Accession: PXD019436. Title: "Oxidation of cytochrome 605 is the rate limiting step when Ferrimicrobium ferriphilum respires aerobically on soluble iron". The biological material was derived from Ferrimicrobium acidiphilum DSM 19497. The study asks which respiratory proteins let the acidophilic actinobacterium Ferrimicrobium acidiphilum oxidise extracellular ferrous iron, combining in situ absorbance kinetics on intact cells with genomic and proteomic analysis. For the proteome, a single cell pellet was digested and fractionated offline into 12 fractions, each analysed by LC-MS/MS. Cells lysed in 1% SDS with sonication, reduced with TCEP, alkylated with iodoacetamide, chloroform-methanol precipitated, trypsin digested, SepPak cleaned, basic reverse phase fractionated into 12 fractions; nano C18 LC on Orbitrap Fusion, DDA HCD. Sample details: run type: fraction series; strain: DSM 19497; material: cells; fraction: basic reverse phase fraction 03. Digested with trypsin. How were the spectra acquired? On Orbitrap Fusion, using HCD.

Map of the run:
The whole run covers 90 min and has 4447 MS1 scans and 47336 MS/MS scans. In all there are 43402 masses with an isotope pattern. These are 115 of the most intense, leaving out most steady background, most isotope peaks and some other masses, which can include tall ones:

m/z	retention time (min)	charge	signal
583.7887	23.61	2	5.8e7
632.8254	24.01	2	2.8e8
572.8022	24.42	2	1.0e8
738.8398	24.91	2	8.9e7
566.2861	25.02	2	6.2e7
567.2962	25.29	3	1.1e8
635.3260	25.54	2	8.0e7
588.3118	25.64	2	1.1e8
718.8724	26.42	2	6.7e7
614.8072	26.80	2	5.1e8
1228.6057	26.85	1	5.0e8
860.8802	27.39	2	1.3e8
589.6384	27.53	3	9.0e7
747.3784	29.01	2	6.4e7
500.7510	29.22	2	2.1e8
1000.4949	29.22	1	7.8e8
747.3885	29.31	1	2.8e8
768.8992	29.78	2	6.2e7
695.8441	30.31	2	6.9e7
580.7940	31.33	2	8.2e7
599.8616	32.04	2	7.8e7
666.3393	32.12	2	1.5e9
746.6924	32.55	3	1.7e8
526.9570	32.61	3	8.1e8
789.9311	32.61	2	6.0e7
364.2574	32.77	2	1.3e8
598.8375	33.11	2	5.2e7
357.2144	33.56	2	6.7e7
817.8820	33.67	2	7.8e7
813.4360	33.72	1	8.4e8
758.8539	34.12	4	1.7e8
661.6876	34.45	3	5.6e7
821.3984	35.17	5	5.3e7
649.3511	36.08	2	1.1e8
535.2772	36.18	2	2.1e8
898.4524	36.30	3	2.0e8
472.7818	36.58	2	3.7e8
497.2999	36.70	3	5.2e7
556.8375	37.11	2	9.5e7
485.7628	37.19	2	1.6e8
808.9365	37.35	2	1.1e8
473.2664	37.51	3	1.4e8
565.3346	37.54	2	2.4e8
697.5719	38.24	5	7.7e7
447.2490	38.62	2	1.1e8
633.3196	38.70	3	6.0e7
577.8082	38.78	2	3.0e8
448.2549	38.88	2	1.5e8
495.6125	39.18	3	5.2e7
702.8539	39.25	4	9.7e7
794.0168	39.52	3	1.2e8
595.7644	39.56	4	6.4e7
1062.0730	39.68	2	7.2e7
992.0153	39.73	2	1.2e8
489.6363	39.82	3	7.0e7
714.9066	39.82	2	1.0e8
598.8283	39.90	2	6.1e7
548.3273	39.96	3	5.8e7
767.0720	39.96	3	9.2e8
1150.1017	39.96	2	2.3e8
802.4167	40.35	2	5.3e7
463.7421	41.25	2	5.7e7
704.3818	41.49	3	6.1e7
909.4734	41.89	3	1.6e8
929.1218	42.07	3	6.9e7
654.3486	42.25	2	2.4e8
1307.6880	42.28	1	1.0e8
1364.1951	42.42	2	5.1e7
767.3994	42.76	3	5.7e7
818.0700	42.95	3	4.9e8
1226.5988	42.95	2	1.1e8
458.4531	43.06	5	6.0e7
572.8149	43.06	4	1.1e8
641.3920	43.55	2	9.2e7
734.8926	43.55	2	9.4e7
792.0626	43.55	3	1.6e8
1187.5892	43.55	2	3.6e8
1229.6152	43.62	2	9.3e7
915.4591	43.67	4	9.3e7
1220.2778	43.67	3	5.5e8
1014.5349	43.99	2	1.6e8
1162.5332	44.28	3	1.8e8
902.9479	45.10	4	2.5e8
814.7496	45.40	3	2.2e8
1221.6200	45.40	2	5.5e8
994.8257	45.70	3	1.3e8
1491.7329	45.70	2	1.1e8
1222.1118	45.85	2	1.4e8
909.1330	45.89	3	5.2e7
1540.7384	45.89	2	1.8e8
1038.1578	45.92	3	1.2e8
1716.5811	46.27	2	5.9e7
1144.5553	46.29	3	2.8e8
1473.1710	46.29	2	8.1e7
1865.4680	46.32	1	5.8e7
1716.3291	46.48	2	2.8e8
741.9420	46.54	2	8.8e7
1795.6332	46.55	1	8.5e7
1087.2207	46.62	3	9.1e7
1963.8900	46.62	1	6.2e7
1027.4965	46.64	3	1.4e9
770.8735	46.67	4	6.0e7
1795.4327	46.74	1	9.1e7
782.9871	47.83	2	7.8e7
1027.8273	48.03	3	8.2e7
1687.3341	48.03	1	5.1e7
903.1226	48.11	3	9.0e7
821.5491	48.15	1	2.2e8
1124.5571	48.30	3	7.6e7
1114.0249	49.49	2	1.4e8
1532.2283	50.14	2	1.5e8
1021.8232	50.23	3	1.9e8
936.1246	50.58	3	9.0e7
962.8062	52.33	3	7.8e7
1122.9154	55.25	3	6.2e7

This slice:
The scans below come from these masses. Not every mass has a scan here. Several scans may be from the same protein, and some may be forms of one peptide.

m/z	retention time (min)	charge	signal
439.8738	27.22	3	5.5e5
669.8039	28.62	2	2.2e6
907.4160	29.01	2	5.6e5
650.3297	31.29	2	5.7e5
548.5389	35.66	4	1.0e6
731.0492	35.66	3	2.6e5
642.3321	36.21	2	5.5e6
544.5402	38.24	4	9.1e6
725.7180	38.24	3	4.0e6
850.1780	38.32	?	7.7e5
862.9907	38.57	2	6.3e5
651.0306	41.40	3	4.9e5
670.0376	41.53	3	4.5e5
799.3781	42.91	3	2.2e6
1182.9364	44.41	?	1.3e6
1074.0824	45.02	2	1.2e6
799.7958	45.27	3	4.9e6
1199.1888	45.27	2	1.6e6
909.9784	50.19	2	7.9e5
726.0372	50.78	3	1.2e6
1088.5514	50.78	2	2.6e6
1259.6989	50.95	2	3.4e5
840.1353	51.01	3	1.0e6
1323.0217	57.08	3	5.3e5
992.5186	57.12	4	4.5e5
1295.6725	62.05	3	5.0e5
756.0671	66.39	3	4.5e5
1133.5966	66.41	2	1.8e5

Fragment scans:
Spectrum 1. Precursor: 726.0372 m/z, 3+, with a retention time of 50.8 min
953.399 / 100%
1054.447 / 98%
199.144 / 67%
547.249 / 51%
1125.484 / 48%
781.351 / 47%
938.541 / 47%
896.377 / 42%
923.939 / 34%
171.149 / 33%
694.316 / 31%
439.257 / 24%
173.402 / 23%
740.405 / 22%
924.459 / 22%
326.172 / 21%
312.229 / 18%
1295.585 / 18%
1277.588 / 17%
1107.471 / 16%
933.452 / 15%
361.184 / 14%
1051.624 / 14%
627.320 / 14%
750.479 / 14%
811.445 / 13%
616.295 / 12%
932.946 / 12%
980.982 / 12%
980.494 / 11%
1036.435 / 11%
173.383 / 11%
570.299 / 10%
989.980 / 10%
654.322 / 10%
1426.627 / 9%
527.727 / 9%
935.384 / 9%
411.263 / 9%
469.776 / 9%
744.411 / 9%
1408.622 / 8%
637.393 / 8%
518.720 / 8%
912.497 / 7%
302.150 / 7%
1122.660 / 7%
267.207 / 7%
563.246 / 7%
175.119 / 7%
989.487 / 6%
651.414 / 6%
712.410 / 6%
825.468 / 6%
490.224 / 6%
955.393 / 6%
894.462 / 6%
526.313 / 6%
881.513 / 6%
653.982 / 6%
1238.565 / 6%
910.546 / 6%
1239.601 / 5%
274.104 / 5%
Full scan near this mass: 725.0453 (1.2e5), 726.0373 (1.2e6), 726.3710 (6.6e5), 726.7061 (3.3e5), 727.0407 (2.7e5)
Peptide candidates:
* VVLPLDIMGLATGDSFGEGER	almost certain, 99%
Protein: Phosphoglycerate kinase (pgk, A0A0D8FUS2)
Fragment matches: a2 (171.15); y1 (175.12); b2 (199.14); int. TGD (274.10); b3 (312.23); int. PLD (326.17); y3 (361.18); int. LPLD (439.26); y4 (490.22); y10-H2O²⁺ (518.72); y10²⁺ (527.73); y5 (547.25); y11²⁺ (563.25); int. PLDIM (570.30); int. PLDIMG (627.32); b6 (637.39); y6 (694.32); b7 (750.48); y7 (781.35); b8 (881.51); y8 (896.38); a9 (910.55); y18-H2O²⁺ (923.94); y18²⁺ (932.95); y18²⁺ isotope (933.45); y9-H2O (935.38); b9 (938.54); y9 (953.40); y19-NH3²⁺ (980.98); y19²⁺ (989.49); y19²⁺ isotope (989.98); y10-H2O (1036.44); b10 (1051.62); y10 (1054.45); y11-H2O (1107.47); b11 (1122.66); y11 (1125.48); y12 (1238.57); y13-H2O (1277.59); y13 (1295.59); y14-H2O (1408.62); y14 (1426.63)

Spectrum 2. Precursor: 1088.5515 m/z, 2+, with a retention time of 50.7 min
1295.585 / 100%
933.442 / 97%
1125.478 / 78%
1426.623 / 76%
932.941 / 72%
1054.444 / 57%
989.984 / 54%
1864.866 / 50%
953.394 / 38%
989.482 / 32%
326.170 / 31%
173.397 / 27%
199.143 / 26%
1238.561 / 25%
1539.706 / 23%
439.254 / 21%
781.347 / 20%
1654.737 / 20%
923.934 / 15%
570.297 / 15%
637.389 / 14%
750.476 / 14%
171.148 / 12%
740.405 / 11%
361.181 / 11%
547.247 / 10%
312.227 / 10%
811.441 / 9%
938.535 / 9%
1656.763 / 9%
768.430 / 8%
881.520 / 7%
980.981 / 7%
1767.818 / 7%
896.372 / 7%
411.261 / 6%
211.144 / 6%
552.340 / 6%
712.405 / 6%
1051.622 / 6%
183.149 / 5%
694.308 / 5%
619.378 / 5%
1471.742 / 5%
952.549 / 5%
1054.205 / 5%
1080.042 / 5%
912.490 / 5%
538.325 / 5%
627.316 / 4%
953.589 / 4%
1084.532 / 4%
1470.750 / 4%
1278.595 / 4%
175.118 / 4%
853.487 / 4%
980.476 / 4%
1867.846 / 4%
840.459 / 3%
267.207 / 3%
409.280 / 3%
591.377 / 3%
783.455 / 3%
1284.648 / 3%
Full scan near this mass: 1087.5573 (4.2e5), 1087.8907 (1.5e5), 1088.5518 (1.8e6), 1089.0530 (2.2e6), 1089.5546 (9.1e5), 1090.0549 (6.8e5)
Same neutral mass as scan 1, at another charge and at about the same time. The peaks in common include that scan's y9, y10, y11, y12, y13, y14, y18²⁺ and y19²⁺.
Peptide candidates:
* VVLPLDIMGLATGDSFGEGER	almost certain, 99%
Protein: Phosphoglycerate kinase (pgk, A0A0D8FUS2)
Fragment matches: a2 (171.15); y1 (175.12); int. LP-CO (183.15); b2 (199.14); int. LP (211.14); b3 (312.23); int. PLD (326.17); y3 (361.18); b4 (409.28); int. LPLD (439.25); y5 (547.25); int. PLDIM (570.30); b6-H2O (619.38); int. PLDIMG (627.32); b6 (637.39); y6 (694.31); b7 (750.48); y7 (781.35); b8 (881.52); y8 (896.37); y18-H2O²⁺ (923.93); y18²⁺ (932.94); y18²⁺ isotope (933.44); b9 (938.54); y9 (953.39); y19-H2O²⁺ (980.48); y19-H2O²⁺ isotope (980.98); y19²⁺ (989.48); y19²⁺ isotope (989.98); b10 (1051.62); y10 (1054.44); prec-NH3²⁺ (1080.04); y11 (1125.48); y12 (1238.56); y13 (1295.59); y14 (1426.62); y15 (1539.71); y16 (1654.74); y17 (1767.82); y18 (1864.87)

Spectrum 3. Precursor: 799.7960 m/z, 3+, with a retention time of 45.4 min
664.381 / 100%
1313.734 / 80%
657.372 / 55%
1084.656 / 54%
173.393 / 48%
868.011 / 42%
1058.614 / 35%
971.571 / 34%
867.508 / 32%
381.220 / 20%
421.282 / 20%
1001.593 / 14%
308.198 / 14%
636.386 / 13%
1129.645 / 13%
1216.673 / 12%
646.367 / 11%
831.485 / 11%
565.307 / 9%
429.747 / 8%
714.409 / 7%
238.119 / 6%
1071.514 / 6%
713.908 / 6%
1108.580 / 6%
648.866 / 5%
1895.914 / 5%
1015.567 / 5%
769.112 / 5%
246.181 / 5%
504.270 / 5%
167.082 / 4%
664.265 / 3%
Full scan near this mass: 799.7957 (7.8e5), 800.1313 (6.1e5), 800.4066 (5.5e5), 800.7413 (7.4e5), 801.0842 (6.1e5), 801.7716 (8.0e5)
Peptide candidates:
* HASIVGVPPLLPSAGGITLLEEVK	almost certain, 99%
Protein: Phosphoglycerate kinase (pgk, A0A0D8FUS2)
Fragment matches: y2 (246.18); int. PPL (308.20); b8²⁺ (381.22); int. PPLL (421.28); b9²⁺ (429.75); y4 (504.27); b6 (565.31); a7 (636.39); b7-H2O (646.37); y13²⁺ (657.37); b7 (664.38); y14²⁺ (713.91); y14²⁺ isotope (714.41); y7 (831.49); y17²⁺ (867.51); y17²⁺ isotope (868.01); b10 (971.57); y9 (1001.59); y10 (1058.61); b11 (1084.66); y11 (1129.65); y12 (1216.67); y13 (1313.73)

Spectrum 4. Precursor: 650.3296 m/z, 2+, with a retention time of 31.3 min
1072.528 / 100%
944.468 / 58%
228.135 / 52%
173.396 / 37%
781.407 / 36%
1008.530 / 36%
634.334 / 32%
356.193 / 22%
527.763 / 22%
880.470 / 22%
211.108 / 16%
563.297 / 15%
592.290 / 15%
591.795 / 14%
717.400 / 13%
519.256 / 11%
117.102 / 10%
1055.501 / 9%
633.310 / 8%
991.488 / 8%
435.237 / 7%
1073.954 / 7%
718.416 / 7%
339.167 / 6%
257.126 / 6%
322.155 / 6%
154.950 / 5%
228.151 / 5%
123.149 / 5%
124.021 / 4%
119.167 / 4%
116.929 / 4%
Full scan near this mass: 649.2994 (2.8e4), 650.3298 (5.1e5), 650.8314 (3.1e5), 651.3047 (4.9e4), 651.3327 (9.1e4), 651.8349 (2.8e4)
Peptide candidates:
* VQQYFAQLM[Oxidation]R	almost certain, 99%
Protein: Branched-chain-amino-acid aminotransferase (ilvE1, A0A0D8FYM5)
Fragment matches: b2-NH3 (211.11); b2 (228.14); int. QQ (257.13); y2 (322.16); b3-NH3 (339.17); b3 (356.19); y3 (435.24); b4 (519.26); y4 (563.30); y5 (634.33); y6 (781.41); y7-CH4SO (880.47); y7 (944.47); y8-CH4SO (1008.53); y8-NH3 (1055.50); y8 (1072.53)

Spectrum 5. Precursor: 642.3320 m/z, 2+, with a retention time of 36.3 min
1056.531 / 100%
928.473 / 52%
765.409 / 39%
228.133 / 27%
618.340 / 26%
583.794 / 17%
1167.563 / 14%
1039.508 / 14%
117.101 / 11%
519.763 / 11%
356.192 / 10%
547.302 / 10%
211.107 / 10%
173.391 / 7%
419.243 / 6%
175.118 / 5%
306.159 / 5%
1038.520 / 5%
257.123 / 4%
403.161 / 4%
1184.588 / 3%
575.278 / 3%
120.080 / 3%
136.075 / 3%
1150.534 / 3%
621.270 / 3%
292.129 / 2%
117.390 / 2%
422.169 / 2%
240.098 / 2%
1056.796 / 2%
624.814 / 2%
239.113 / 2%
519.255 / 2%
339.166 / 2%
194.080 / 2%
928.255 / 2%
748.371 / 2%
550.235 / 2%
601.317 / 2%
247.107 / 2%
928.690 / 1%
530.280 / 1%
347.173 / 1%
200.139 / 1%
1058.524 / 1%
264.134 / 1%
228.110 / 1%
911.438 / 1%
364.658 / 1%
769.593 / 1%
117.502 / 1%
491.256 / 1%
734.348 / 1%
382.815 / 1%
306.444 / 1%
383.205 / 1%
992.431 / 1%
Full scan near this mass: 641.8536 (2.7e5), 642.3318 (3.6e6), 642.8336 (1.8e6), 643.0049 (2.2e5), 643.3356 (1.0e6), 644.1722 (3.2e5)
Relative to scan 4, the neutral mass is about 16.00 Da lighter. The peaks in common include scan 4's b2, b3 and b4. Shifted by that mass: that scan's y2 to 306.16, y3 to 419.24, y4 to 547.30, y5 to 618.34, y6 to 765.41.
Peptide candidates:
* VQQYFAQLMR	almost certain, 99%
Protein: Branched-chain-amino-acid aminotransferase (ilvE1, A0A0D8FYM5)
Fragment matches: imm F (120.08); imm Y (136.08); y1 (175.12); a2 (200.14); b2-NH3 (211.11); b2 (228.13); int. QQ (257.12); int. QY-CO (264.13); int. QY (292.13); y2 (306.16); b3-NH3 (339.17); int. FAQ (347.17); b3 (356.19); y6²⁺ (383.21); y3 (419.24); b4 (519.26); y4-NH3 (530.28); y4 (547.30); y5-NH3 (601.32); y5 (618.34); y6-NH3 (748.37); y6 (765.41); y7-NH3 (911.44); y7 (928.47); y8-NH3 (1039.51); y8 (1056.53); y9-NH3 (1167.56); y9 (1184.59)

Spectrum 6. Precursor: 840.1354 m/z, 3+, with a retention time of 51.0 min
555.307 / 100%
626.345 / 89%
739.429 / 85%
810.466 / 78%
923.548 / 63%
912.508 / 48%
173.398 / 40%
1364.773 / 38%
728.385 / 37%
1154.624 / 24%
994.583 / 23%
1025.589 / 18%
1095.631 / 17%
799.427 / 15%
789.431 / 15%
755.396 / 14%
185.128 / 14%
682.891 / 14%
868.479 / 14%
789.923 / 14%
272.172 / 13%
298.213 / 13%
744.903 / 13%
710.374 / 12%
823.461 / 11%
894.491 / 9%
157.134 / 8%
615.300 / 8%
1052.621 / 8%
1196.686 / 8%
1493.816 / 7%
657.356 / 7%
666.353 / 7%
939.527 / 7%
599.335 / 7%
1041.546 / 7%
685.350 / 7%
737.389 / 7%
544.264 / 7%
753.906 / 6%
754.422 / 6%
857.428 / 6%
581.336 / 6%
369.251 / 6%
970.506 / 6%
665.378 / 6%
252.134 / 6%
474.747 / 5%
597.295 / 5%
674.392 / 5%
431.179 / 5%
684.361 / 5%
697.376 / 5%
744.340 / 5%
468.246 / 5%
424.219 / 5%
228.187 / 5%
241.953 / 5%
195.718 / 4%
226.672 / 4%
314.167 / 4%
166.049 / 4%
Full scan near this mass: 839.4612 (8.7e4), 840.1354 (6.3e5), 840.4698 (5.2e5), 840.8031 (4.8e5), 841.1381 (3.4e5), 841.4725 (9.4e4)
Peptide candidates:
* AIIATEEIALEPATTALALAPWPR	almost certain, 99%
Protein: Branched-chain-amino-acid aminotransferase (ilvE1, A0A0D8FYM5)
Fragment matches: a2 (157.13); b2 (185.13); y2 (272.17); b3 (298.21); b4 (369.25); int. ATEE (431.18); y4 (555.31); b6-H2O (581.34); y5 (626.35); y13²⁺ (682.89); b7-H2O (710.37); b7 (728.39); y6 (739.43); y7 (810.47); b8-H2O (823.46); b9-H2O (894.49); b9 (912.51); y8 (923.55); y9 (994.58); b10 (1025.59); y10 (1095.63); b11 (1154.62); y11 (1196.69); y13 (1364.77); y14 (1493.82)

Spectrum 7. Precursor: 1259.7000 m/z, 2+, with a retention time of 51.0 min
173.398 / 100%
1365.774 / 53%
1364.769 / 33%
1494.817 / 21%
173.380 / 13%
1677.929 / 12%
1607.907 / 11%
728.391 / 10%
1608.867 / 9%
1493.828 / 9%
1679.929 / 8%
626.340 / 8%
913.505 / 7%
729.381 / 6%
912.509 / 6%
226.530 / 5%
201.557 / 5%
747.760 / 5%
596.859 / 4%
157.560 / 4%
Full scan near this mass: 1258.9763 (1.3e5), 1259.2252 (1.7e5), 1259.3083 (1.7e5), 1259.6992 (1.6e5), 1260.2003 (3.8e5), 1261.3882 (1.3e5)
Same neutral mass as scan 6, in a different charge state and at about the same time. The peaks in common include scan 6's b7, b9, y5, y13 and y14.
Peptide candidates:
* AIIATEEIALEPATTALALAPWPR	highly likely, 90%
Protein: Branched-chain-amino-acid aminotransferase (ilvE1, A0A0D8FYM5)
Fragment matches: y5 (626.34); b7 (728.39); b9 (912.51); y13 (1364.77); y13 isotope (1365.77); y14 (1493.83); y16 (1677.93)

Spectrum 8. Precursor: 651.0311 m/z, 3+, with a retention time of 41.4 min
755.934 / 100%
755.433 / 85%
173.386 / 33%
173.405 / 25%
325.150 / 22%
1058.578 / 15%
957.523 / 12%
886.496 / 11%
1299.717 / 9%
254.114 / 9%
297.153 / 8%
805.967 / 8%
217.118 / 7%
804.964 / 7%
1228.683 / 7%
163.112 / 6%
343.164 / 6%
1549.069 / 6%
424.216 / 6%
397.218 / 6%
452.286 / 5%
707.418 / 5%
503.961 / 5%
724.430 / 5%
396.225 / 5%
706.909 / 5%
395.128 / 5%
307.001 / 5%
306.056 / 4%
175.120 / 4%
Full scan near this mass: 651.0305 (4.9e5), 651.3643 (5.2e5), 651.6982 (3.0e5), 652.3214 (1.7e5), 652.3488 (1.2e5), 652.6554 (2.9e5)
Peptide candidates:
* EAAAVPLAGLTAYQALVHR	almost certain, 99%
Protein: Zinc-type alcohol dehydrogenase-like protein (FEAC_15920, A0A0D8FTQ5)
Fragment matches: y1 (175.12); b3-H2O (254.11); b4-H2O (325.15); b4 (343.16); b5-H2O (424.22); int. PLAGL (452.29); y13²⁺ (706.91); y14²⁺ (755.43); y14²⁺ isotope (755.93); y15²⁺ (804.96); y7 (886.50); y8 (957.52); y9 (1058.58); y11 (1228.68); y12 (1299.72)

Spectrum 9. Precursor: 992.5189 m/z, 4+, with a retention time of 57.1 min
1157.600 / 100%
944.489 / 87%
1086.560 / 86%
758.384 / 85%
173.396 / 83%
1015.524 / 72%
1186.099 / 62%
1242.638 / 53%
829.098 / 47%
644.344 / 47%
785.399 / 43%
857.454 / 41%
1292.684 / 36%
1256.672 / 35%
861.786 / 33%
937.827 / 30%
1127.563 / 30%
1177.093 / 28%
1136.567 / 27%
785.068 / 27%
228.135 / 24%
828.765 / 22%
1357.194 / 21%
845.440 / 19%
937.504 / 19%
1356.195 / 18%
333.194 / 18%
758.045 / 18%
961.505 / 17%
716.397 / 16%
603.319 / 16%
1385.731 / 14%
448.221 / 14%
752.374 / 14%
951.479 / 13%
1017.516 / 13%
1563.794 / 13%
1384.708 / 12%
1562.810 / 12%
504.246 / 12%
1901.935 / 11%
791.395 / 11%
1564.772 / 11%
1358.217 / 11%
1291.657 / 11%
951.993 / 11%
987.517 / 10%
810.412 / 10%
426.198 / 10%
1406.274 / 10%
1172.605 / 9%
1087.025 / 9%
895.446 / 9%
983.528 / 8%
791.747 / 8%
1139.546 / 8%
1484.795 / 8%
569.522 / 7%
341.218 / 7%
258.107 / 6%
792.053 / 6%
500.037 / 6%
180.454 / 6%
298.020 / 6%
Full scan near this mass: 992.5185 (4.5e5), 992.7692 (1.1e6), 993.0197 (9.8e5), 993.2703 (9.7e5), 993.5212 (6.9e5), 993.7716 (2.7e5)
Peptide candidates:
* FGALDVLEFGELDRPELGPDTVLVQVAAASVNPVDWK	almost certain, 99%
Protein: Zinc-type alcohol dehydrogenase-like protein (FEAC_15920, A0A0D8FTQ5)
Fragment matches: int. VQ (228.14); y2 (333.19); int. LVQ (341.22); int. NPVD (426.20); y3 (448.22); b5 (504.25); b6 (603.32); y5 (644.34); b7 (716.40); y6 (758.38); b8 (845.44); y7 (857.45); y8 (944.49); b17²⁺ (951.48); y9 (1015.52); y10 (1086.56); b21-H2O²⁺ (1127.56); b21²⁺ (1136.57); y11 (1157.60); b22-H2O²⁺ (1177.09); b22²⁺ (1186.10); b23²⁺ (1242.64); y12 (1256.67); b12 (1291.66); b25²⁺ (1356.20); y13 (1384.71); b14 (1562.81)

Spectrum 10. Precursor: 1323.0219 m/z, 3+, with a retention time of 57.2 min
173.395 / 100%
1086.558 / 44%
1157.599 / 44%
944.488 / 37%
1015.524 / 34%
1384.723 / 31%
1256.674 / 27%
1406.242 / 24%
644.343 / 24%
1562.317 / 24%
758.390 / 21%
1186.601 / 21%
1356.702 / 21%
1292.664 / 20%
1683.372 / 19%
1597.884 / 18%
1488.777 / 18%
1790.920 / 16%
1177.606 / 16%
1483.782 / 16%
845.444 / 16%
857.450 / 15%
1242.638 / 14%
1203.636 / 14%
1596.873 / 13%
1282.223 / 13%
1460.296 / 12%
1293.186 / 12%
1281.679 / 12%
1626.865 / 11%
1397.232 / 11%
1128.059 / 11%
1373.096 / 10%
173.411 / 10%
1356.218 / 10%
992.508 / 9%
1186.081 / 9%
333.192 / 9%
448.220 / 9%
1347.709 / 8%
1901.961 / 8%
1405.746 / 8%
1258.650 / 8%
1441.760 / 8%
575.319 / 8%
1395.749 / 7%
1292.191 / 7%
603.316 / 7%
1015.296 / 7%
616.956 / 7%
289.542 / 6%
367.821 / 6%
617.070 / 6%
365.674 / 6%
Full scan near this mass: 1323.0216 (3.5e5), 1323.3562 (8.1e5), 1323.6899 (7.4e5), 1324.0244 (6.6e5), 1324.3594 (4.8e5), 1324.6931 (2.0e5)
The same neutral mass as scan 9, in a different charge state and at about the same time. The peaks in common include scan 9's y6, y7, y8, y9, y10, y11, y12 and y13.
Peptide candidates:
* FGALDVLEFGELDRPELGPDTVLVQVAAASVNPVDWK	highly likely, 90%
Protein: Zinc-type alcohol dehydrogenase-like protein (FEAC_15920, A0A0D8FTQ5)
Fragment matches: y2 (333.19); y3 (448.22); a6 (575.32); b6 (603.32); y5 (644.34); y6 (758.39); b8 (845.44); y7 (857.45); y8 (944.49); b9 (992.51); y9 (1015.52); y10 (1086.56); b21-NH3²⁺ (1128.06); y11 (1157.60); b22²⁺ (1186.08); b23²⁺ (1242.64); y12 (1256.67); b24²⁺ (1292.19); b25-NH3²⁺ (1347.71); b25²⁺ (1356.22); y13 (1384.72); b26-NH3²⁺ (1397.23); b26²⁺ (1405.75); b26²⁺ isotope (1406.24); y14 (1483.78); y15 (1596.87); y15 isotope (1597.88); b17 (1901.96)

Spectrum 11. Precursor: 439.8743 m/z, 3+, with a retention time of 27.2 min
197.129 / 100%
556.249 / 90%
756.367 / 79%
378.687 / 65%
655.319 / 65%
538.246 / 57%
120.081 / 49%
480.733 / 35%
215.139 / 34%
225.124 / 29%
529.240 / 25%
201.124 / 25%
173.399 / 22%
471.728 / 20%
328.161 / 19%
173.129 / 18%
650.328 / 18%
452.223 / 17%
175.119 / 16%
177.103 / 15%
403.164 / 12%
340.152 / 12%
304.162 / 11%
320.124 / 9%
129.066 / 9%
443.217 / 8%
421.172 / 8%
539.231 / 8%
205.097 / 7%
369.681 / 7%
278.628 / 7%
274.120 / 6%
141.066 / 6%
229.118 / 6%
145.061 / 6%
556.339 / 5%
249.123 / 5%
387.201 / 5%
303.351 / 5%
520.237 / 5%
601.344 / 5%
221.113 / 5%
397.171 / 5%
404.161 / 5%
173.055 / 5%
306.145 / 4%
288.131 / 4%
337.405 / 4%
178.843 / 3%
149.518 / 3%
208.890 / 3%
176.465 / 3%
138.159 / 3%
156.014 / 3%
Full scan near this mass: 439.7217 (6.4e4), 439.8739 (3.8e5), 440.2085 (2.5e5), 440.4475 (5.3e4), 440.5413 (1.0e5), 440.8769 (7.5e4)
Peptide candidates:
* ELDGFTVDHQ[Deamidated]R	almost certain, 99%
Protein: Dihydrolipoyl dehydrogenase (pdhD1, A0A0D8FUU0)
Fragment matches: imm F (120.08); int. DG-CO (145.06); int. DG (173.06); int. TV-CO (173.13); y1 (175.12); int. GF-CO (177.10); int. TV (201.12); int. GF (205.10); a2 (215.14); y3²⁺ (221.11); b2-H2O (225.12); int. LD (229.12); int. FT (249.12); y4²⁺ (278.63); y2 (304.16); int. GFT (306.15); int. DGF (320.12); y5²⁺ (328.16); b3-H2O (340.15); y6-H2O²⁺ (369.68); y6²⁺ (378.69); b4-H2O (397.17); int. DGFT (421.17); y7-H2O²⁺ (443.22); y7²⁺ (452.22); y8-H2O²⁺ (471.73); y8²⁺ (480.73); y9-H2O²⁺ (529.24); y9²⁺ (538.25); y4 (556.25); y5 (655.32); y6 (756.37)

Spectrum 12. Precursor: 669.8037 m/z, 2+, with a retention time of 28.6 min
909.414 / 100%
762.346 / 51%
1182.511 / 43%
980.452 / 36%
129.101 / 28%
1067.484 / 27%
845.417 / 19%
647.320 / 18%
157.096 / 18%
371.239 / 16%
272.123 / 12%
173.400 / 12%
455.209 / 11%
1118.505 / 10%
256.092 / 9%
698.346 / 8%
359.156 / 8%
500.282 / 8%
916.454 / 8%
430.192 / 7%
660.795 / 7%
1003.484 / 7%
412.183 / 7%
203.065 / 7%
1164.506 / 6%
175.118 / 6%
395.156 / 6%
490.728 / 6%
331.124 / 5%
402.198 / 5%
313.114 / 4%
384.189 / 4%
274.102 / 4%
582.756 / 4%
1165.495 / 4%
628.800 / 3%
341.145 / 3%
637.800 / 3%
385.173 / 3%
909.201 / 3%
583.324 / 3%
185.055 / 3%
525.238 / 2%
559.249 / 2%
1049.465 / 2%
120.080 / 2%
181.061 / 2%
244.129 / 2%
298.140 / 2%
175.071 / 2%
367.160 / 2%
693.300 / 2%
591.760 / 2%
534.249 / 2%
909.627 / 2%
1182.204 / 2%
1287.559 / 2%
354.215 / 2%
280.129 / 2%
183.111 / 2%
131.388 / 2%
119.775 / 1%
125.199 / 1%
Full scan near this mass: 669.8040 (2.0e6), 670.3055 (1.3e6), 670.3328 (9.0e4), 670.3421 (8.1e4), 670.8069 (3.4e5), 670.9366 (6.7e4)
Peptide candidates:
* GVDSAFDM[Oxidation]EPVR	almost certain, 99%
Protein: Phosphoglycerate kinase (pgk, A0A0D8FUS2)
Fragment matches: imm F (120.08); a2 (129.10); b2 (157.10); int. DS-CO (175.07); y1 (175.12); int. DS-H2O (185.06); int. DS (203.07); a3 (244.13); int. DSA-H2O (256.09); b3 (272.12); int. DSA (274.10); b4-H2O (341.15); y3-NH3 (354.22); b4 (359.16); y3 (371.24); a5 (402.20); b5-H2O (412.18); b5 (430.19); y7²⁺ (455.21); y8²⁺ (490.73); y4 (500.28); y9-H2O²⁺ (525.24); y9²⁺ (534.25); b6-H2O (559.25); y10-H2O²⁺ (582.76); y5-CH4SO (583.32); y10²⁺ (591.76); prec-CH4SO²⁺ (637.80); y5 (647.32); prec-H2O²⁺ (660.80); y6-CH4SO (698.35); y6 (762.35); y7-CH4SO (845.42); y7 (909.41); y8-CH4SO (916.45); y8 (980.45); y9-CH4SO (1003.48); y9-H2O (1049.47); y9 (1067.48); y10-CH4SO (1118.51); y10-NH3 (1165.50); y10 (1182.51)

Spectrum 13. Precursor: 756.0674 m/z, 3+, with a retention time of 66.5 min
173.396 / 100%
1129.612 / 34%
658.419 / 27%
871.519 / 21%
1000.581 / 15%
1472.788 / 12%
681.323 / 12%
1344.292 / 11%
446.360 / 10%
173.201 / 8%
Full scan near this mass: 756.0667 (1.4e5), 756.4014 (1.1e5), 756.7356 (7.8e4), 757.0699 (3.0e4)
Peptide candidates:
* YAIADFLETLEENVDGLLLK	highly likely, 90%
Protein: Uncharacterized protein (FEAC_14840, A0A0D8FWP8)
Fragment matches: y6 (658.42); b6 (681.32); y8 (871.52); y9 (1000.58); y10 (1129.61); y13 (1472.79)

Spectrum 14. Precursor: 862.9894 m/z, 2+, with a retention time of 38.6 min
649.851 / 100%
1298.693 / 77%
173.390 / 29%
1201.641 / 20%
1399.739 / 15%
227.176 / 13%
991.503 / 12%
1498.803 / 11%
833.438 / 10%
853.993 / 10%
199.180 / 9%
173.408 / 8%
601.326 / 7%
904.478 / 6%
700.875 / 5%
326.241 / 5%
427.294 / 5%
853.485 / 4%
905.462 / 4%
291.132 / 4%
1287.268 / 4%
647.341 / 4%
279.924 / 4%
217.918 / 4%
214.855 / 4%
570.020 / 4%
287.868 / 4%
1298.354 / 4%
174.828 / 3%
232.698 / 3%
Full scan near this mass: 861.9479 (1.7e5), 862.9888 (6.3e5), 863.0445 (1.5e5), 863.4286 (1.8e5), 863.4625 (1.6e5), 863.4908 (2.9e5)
Peptide candidates:
* IIVTPPLSAGC[Carbamidomethyl]LAGVTR	highly likely, 90%
Protein: Branched-chain-amino-acid aminotransferase (ilvE1, A0A0D8FYM5)
Fragment matches: a2 (199.18); b2 (227.18); b3 (326.24); b4 (427.29); y12²⁺ (601.33); y13²⁺ (649.85); y8 (833.44); prec-H2O²⁺ (853.99); y9 (904.48); y10 (991.50); y12 (1201.64); y13 (1298.69); y14 (1399.74); y15 (1498.80)

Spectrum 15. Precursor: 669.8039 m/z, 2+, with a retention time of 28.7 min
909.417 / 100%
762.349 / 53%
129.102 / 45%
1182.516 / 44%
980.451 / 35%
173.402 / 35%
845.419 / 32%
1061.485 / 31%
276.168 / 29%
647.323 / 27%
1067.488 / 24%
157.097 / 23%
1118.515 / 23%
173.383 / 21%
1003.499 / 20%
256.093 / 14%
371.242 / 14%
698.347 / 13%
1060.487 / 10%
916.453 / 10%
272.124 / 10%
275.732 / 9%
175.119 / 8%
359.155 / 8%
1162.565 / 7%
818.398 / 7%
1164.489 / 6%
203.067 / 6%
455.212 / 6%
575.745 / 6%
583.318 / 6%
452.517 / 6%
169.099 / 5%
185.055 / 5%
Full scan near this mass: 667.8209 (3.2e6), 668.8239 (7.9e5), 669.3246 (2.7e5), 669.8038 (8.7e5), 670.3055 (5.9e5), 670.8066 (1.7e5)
Same precursor as scan 12 and at about the same time. The peaks in common include scan 12's y3, y5, y6, y7, y7²⁺, y8, y9 and y10.
Peptide candidates:
* GVDSAFDM[Oxidation]EPVR	almost certain, 99%
Protein: Phosphoglycerate kinase (pgk, A0A0D8FUS2)
Fragment matches: a2 (129.10); b2 (157.10); y1 (175.12); int. DS-H2O (185.06); int. DS (203.07); b3 (272.12); b4 (359.16); y3 (371.24); y7²⁺ (455.21); y5-CH4SO (583.32); y5 (647.32); y6-CH4SO (698.35); y6 (762.35); y7-CH4SO (845.42); y7 (909.42); y8-CH4SO (916.45); y8 (980.45); y9 (1067.49); y10-CH4SO (1118.52); b11 (1164.49); y10 (1182.52)

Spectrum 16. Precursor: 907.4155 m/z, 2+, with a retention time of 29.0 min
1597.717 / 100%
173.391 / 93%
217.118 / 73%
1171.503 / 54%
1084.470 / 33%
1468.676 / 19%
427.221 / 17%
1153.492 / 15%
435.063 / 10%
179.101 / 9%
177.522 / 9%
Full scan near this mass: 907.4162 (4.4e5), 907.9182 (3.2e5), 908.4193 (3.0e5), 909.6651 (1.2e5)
Peptide candidates:
* AVFHEQEDQSPSLEPT	highly likely, 90%
Protein: Uncharacterized protein (FEAC_14840, A0A0D8FWP8)
Fragment matches: y2 (217.12); int. PSLE (427.22); b9 (1084.47); b10-H2O (1153.49); b10 (1171.50); b13 (1468.68); b14 (1597.72)

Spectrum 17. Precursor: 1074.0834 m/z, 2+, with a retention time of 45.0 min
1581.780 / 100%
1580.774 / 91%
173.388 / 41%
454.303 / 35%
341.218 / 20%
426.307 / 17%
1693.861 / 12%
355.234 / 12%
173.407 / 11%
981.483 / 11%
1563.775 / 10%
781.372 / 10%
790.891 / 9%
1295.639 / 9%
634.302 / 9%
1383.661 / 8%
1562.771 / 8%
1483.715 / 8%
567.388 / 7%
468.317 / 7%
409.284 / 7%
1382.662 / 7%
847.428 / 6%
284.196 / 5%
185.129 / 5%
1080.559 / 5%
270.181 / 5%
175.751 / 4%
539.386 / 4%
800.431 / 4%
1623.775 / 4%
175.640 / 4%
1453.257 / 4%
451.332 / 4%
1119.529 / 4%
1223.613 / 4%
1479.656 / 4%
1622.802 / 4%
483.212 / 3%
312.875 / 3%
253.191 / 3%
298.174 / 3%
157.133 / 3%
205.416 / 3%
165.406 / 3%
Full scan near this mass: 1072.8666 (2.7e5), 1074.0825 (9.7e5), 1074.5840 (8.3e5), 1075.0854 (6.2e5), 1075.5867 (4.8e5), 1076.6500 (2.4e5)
Peptide candidates:
* AIVGLLPTSGGTVSLFGDDVTK	almost certain, 99%
Protein: High-affinity branched-chain amino acid transport ATP-binding protein LivF (livF4, A0A0D8FT04)
Fragment matches: a2 (157.13); b2 (185.13); int. IVG (270.18); b3 (284.20); b4 (341.22); a5 (426.31); b5 (454.30); a6 (539.39); b6 (567.39); y6 (634.30); y7 (781.37); y16²⁺ (790.89); y17²⁺ (847.43); y9 (981.48); y10 (1080.56); y13 (1295.64); y14 (1382.66); y14 isotope (1383.66); y15 (1483.72); y16-H2O (1562.77); y16-NH3 (1563.78); y16 (1580.77); y16 isotope (1581.78); y17 (1693.86)

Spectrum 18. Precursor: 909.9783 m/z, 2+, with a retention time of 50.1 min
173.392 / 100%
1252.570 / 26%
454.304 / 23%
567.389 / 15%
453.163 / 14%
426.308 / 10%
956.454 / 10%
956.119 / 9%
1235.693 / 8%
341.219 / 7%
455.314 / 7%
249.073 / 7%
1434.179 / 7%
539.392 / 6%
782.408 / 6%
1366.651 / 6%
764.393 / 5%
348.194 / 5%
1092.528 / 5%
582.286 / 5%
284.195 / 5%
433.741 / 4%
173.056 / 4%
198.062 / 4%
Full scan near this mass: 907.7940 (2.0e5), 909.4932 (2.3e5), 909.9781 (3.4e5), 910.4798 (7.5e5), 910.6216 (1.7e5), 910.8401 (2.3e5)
Relative to scan 17, this peptide measures about 328.21 Da lighter. The peaks in common include scan 17's b3, b4, b5 and b6. Shifted by that mass: that scan's y7 to 453.16 (y4 here), y16 to 1252.57 (y13 here).
Peptide candidates:
* AIVGLLPTSGGTVSLFGDD	highly likely, 90%
Protein: High-affinity branched-chain amino acid transport ATP-binding protein LivF (livF4, A0A0D8FT04)
Fragment matches: y2 (249.07); b3 (284.20); b4 (341.22); int. SLF (348.19); a5 (426.31); y4 (453.16); b5 (454.30); a6 (539.39); b6 (567.39); b14-H2O (1235.69); y13 (1252.57)

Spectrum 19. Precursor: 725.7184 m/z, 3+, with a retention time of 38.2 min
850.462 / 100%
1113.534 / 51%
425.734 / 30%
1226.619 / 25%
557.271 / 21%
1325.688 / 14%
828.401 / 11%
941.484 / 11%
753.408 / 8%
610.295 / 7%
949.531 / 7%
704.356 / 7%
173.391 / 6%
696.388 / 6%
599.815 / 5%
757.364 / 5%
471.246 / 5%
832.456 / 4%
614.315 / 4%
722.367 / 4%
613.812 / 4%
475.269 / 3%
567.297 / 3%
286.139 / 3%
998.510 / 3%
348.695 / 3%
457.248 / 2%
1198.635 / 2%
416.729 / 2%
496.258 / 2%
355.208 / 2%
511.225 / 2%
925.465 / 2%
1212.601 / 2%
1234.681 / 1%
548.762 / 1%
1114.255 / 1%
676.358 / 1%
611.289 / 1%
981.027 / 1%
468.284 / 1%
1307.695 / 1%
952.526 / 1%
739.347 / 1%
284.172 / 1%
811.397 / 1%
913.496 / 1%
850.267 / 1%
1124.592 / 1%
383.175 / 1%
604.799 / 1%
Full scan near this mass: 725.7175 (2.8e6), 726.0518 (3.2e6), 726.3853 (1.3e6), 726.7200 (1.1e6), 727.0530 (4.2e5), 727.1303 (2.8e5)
Peptide candidates:
* TSNAHVFAIGDIVPGPMLAHK	almost certain, 99%
Protein: Dihydrolipoyl dehydrogenase (pdhD1, A0A0D8FUU0)
Fragment matches: y2 (284.17); int. IGD (286.14); y6²⁺ (348.70); y3 (355.21); int. PGPM (383.18); y8²⁺ (425.73); b9²⁺ (471.25); y9²⁺ (475.27); int. PGPML (496.26); b5 (511.23); b11-NH3²⁺ (548.76); b11²⁺ (557.27); int. PGPMLA (567.30); b6 (610.30); b12²⁺ (613.81); b12²⁺ isotope (614.32); y6 (696.39); b7-H2O (739.35); y7 (753.41); b7 (757.36); b8 (828.40); y8 (850.46); a9 (913.50); b9 (941.48); y9 (949.53); b10 (998.51); b11 (1113.53); b12 (1226.62); b13 (1325.69)

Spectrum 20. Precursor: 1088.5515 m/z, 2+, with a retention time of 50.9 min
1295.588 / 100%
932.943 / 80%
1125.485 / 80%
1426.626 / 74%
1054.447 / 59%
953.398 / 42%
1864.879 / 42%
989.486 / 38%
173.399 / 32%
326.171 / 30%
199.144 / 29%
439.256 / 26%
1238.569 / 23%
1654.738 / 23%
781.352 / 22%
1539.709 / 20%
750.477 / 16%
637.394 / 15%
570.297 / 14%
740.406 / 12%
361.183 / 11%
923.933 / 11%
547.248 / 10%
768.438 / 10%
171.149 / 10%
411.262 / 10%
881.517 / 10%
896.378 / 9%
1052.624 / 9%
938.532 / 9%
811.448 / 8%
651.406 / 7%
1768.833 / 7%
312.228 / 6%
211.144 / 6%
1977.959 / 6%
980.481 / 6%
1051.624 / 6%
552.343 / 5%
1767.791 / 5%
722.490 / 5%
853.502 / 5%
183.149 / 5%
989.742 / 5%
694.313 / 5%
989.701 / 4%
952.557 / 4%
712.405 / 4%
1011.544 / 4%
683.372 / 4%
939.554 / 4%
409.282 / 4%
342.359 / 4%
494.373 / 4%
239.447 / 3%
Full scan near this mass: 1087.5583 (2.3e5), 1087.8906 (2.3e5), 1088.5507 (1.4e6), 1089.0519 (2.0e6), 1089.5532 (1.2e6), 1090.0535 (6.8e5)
Same precursor as scan 2 and at about the same time. The peaks in common include that scan's y12, y13, y14, y15, y16, y18, y18²⁺ and y19²⁺.
Peptide candidates:
* VVLPLDIMGLATGDSFGEGER	almost certain, 99%
Protein: Phosphoglycerate kinase (pgk, A0A0D8FUS2)
Fragment matches: a2 (171.15); int. LP-CO (183.15); b2 (199.14); int. LP (211.14); b3 (312.23); int. PLD (326.17); y3 (361.18); b4 (409.28); int. LPLD (439.26); y5 (547.25); int. PLDIM (570.30); b6 (637.39); y6 (694.31); b7 (750.48); y7 (781.35); b8 (881.52); y8 (896.38); y18-H2O²⁺ (923.93); y18²⁺ (932.94); b9 (938.53); y9 (953.40); y19-H2O²⁺ (980.48); y19²⁺ (989.49); b10 (1051.62); y10 (1054.45); y11 (1125.49); y12 (1238.57); y13 (1295.59); y14 (1426.63); y15 (1539.71); y16 (1654.74); y18 (1864.88); y19 (1977.96)

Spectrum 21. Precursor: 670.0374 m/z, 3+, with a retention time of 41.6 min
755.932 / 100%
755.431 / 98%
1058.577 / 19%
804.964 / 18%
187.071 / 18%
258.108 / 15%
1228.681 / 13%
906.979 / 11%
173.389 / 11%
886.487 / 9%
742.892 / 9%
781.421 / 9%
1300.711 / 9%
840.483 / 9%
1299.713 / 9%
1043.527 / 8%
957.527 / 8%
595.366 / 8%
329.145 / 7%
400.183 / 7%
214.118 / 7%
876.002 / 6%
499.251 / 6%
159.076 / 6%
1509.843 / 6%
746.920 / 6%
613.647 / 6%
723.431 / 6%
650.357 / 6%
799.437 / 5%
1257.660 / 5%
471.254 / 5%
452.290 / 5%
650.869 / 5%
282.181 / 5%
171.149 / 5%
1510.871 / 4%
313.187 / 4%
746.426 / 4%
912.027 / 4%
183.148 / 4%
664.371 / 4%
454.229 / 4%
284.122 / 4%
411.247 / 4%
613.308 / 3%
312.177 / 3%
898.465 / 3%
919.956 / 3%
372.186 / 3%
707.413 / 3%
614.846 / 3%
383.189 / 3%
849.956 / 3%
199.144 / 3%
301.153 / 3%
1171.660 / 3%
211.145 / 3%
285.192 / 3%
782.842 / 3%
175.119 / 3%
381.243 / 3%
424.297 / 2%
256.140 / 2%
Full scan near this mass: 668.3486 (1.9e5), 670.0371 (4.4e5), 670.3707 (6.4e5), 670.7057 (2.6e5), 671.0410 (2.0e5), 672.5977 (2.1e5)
Relative to scan 8, the neutral mass is about 57.02 Da heavier. Recurring here: that scan's y1, y7, y8, y9, y11, y12, y14²⁺ and y15²⁺. Moved by the same mass: scan 8's b4 to 400.18 (b5 here).
Peptide candidates:
* GEAAAVPLAGLTAYQALVHR	almost certain, 99%
Protein: Zinc-type alcohol dehydrogenase-like protein (FEAC_15920, A0A0D8FTQ5)
Fragment matches: a2 (159.08); y1 (175.12); int. PL-CO (183.15); b2 (187.07); int. PL (211.15); int. AAA (214.12); b3 (258.11); int. PLA (282.18); a4 (301.15); y2 (312.18); int. QAL (313.19); b4 (329.15); a5 (372.19); b5 (400.18); y3 (411.25); int. PLAGL (452.29); a6 (471.25); b6 (499.25); y5 (595.37); y11²⁺ (614.85); y12²⁺ (650.36); y6 (723.43); y14-H2O²⁺ (746.43); y14-NH3²⁺ (746.92); y14²⁺ (755.43); y14²⁺ isotope (755.93); y15²⁺ (804.96); y16²⁺ (840.48); y17²⁺ (876.00); y7 (886.49); y8 (957.53); y9 (1058.58); y10 (1171.66); y11 (1228.68); y12 (1299.71); y12 isotope (1300.71); y14 (1509.84)

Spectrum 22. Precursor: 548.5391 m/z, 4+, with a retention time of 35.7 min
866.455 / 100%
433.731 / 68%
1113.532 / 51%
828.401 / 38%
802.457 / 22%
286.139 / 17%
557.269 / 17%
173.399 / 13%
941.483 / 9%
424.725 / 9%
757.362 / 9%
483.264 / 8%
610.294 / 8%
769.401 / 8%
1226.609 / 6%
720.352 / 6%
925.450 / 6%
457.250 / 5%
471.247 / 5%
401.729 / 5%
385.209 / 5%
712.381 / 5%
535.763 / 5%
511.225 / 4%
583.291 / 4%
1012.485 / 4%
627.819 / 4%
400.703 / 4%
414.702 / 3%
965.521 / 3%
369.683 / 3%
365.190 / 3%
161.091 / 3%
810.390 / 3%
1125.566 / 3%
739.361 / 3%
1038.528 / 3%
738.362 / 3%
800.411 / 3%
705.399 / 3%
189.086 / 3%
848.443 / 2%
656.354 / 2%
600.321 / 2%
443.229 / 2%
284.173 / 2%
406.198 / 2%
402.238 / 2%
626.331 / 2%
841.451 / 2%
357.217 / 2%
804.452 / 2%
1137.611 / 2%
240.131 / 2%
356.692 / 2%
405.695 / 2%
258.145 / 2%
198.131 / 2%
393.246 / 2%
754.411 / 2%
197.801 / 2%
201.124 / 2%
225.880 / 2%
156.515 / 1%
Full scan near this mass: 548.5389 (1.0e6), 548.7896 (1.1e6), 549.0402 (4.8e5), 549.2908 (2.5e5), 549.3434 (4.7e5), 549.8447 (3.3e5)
Against scan 19, this peptide measures about 15.99 Da heavier. Shared peaks include that scan's b7, b8, b9, b9²⁺, b11, b11²⁺, b12 and y2. Shifted by that mass, divided by the ion's charge: scan 19's y6 to 712.38, y6²⁺ to 356.69, y7 to 769.40, y8 to 866.46, y8²⁺ to 433.73.
Peptide candidates:
* TSNAHVFAIGDIVPGPM[Oxidation]LAHK	almost certain, 99%
Protein: Dihydrolipoyl dehydrogenase (pdhD1, A0A0D8FUU0)
Fragment matches: a2 (161.09); b2 (189.09); y2 (284.17); int. IGD (286.14); y6²⁺ (356.69); y7²⁺ (385.21); y8-CH4SO²⁺ (401.73); b8-H2O²⁺ (405.70); b8²⁺ (414.70); y8²⁺ (433.73); b9²⁺ (471.25); y9²⁺ (483.26); b5 (511.23); b11²⁺ (557.27); int. PGPM[Oxidation]LA (583.29); b6 (610.29); y7-CH4SO (705.40); y6 (712.38); b7 (757.36); y7 (769.40); y8-CH4SO (802.46); b8-H2O (810.39); b8 (828.40); y8 (866.46); b9 (941.48); y9 (965.52); b11 (1113.53); b12 (1226.61)

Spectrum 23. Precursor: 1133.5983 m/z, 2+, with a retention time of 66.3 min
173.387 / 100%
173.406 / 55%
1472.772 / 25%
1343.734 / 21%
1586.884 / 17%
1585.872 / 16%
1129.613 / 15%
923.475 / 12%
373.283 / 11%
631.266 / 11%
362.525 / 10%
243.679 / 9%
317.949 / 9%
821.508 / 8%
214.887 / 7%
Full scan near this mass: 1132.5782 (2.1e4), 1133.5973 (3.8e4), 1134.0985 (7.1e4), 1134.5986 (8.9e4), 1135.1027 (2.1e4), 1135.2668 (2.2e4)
Peptide candidates:
* YAIADFLETLEENVDGLLLK	highly likely, 90%
Protein: Uncharacterized protein (FEAC_14840, A0A0D8FWP8)
Fragment matches: y3 (373.28); y10 (1129.61); y12 (1343.73); y13 (1472.77); y14 (1585.87); y14 isotope (1586.88)

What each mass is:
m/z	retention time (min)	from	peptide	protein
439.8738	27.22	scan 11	ELDGFTVDHQ[Deamidated]R	pdhD1
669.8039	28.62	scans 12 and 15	GVDSAFDM[Oxidation]EPVR	pgk
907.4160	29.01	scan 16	AVFHEQEDQSPSLEPT	Uncharacterized protein (A0A0D8FWP8)
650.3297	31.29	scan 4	VQQYFAQLM[Oxidation]R	ilvE1
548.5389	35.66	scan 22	TSNAHVFAIGDIVPGPM[Oxidation]LAHK	pdhD1
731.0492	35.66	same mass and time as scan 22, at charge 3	TSNAHVFAIGDIVPGPM[Oxidation]LAHK	pdhD1
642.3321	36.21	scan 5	VQQYFAQLMR	ilvE1
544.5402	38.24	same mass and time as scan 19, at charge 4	TSNAHVFAIGDIVPGPMLAHK	pdhD1
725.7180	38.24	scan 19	TSNAHVFAIGDIVPGPMLAHK	pdhD1
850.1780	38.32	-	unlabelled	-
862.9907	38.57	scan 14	IIVTPPLSAGC[Carbamidomethyl]LAGVTR	ilvE1
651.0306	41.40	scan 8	EAAAVPLAGLTAYQALVHR	Zinc-type alcohol dehydrogenase-like protein (A0A0D8FTQ5)
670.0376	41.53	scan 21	GEAAAVPLAGLTAYQALVHR	Zinc-type alcohol dehydrogenase-like protein (A0A0D8FTQ5)
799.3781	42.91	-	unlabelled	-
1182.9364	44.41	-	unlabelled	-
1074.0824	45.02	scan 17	AIVGLLPTSGGTVSLFGDDVTK	livF4
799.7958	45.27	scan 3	HASIVGVPPLLPSAGGITLLEEVK	pgk
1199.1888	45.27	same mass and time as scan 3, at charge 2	HASIVGVPPLLPSAGGITLLEEVK	pgk
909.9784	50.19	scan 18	AIVGLLPTSGGTVSLFGDD	livF4
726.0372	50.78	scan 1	VVLPLDIMGLATGDSFGEGER	pgk
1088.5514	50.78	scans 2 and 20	VVLPLDIMGLATGDSFGEGER	pgk
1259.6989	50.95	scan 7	AIIATEEIALEPATTALALAPWPR	ilvE1
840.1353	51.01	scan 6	AIIATEEIALEPATTALALAPWPR	ilvE1
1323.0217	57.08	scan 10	FGALDVLEFGELDRPELGPDTVLVQVAAASVNPVDWK	Zinc-type alcohol dehydrogenase-like protein (A0A0D8FTQ5)
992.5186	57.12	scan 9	FGALDVLEFGELDRPELGPDTVLVQVAAASVNPVDWK	Zinc-type alcohol dehydrogenase-like protein (A0A0D8FTQ5)
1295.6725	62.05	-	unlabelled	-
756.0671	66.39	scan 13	YAIADFLETLEENVDGLLLK	Uncharacterized protein (A0A0D8FWP8)
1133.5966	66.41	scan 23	YAIADFLETLEENVDGLLLK	Uncharacterized protein (A0A0D8FWP8)

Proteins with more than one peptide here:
- Scans 1, 2, 3, 12, 15 and 20: 3 peptides of Phosphoglycerate kinase (pgk, A0A0D8FUS2). These scans cover residues 74-85, 137-160 and 239-259 of its 380 residues.
- Scans 4, 5, 6, 7 and 14: 3 peptides of Branched-chain-amino-acid aminotransferase (ilvE1, A0A0D8FYM5). These scans cover residues 110-133, 189-205 and 263-272 of its 277 residues.
- Scans 8, 9, 10 and 21: 3 peptides of Zinc-type alcohol dehydrogenase-like protein (FEAC_15920, A0A0D8FTQ5). These scans cover residues 9-45 and 122-141 of its 307 residues.
- Scans 11, 19 and 22: 2 peptides of Dihydrolipoyl dehydrogenase (pdhD1, A0A0D8FUU0). These scans cover residues 153-163 and 306-326 of its 478 residues.
- Scans 13, 16 and 23: 2 peptides of Uncharacterized protein (FEAC_14840, A0A0D8FWP8). These scans cover residues 222-237 and 287-306 of its 309 residues.
- Scans 17 and 18: 2 peptides of High-affinity branched-chain amino acid transport ATP-binding protein LivF (livF4, A0A0D8FT04). These scans cover residues 50-71 of its 241 residues.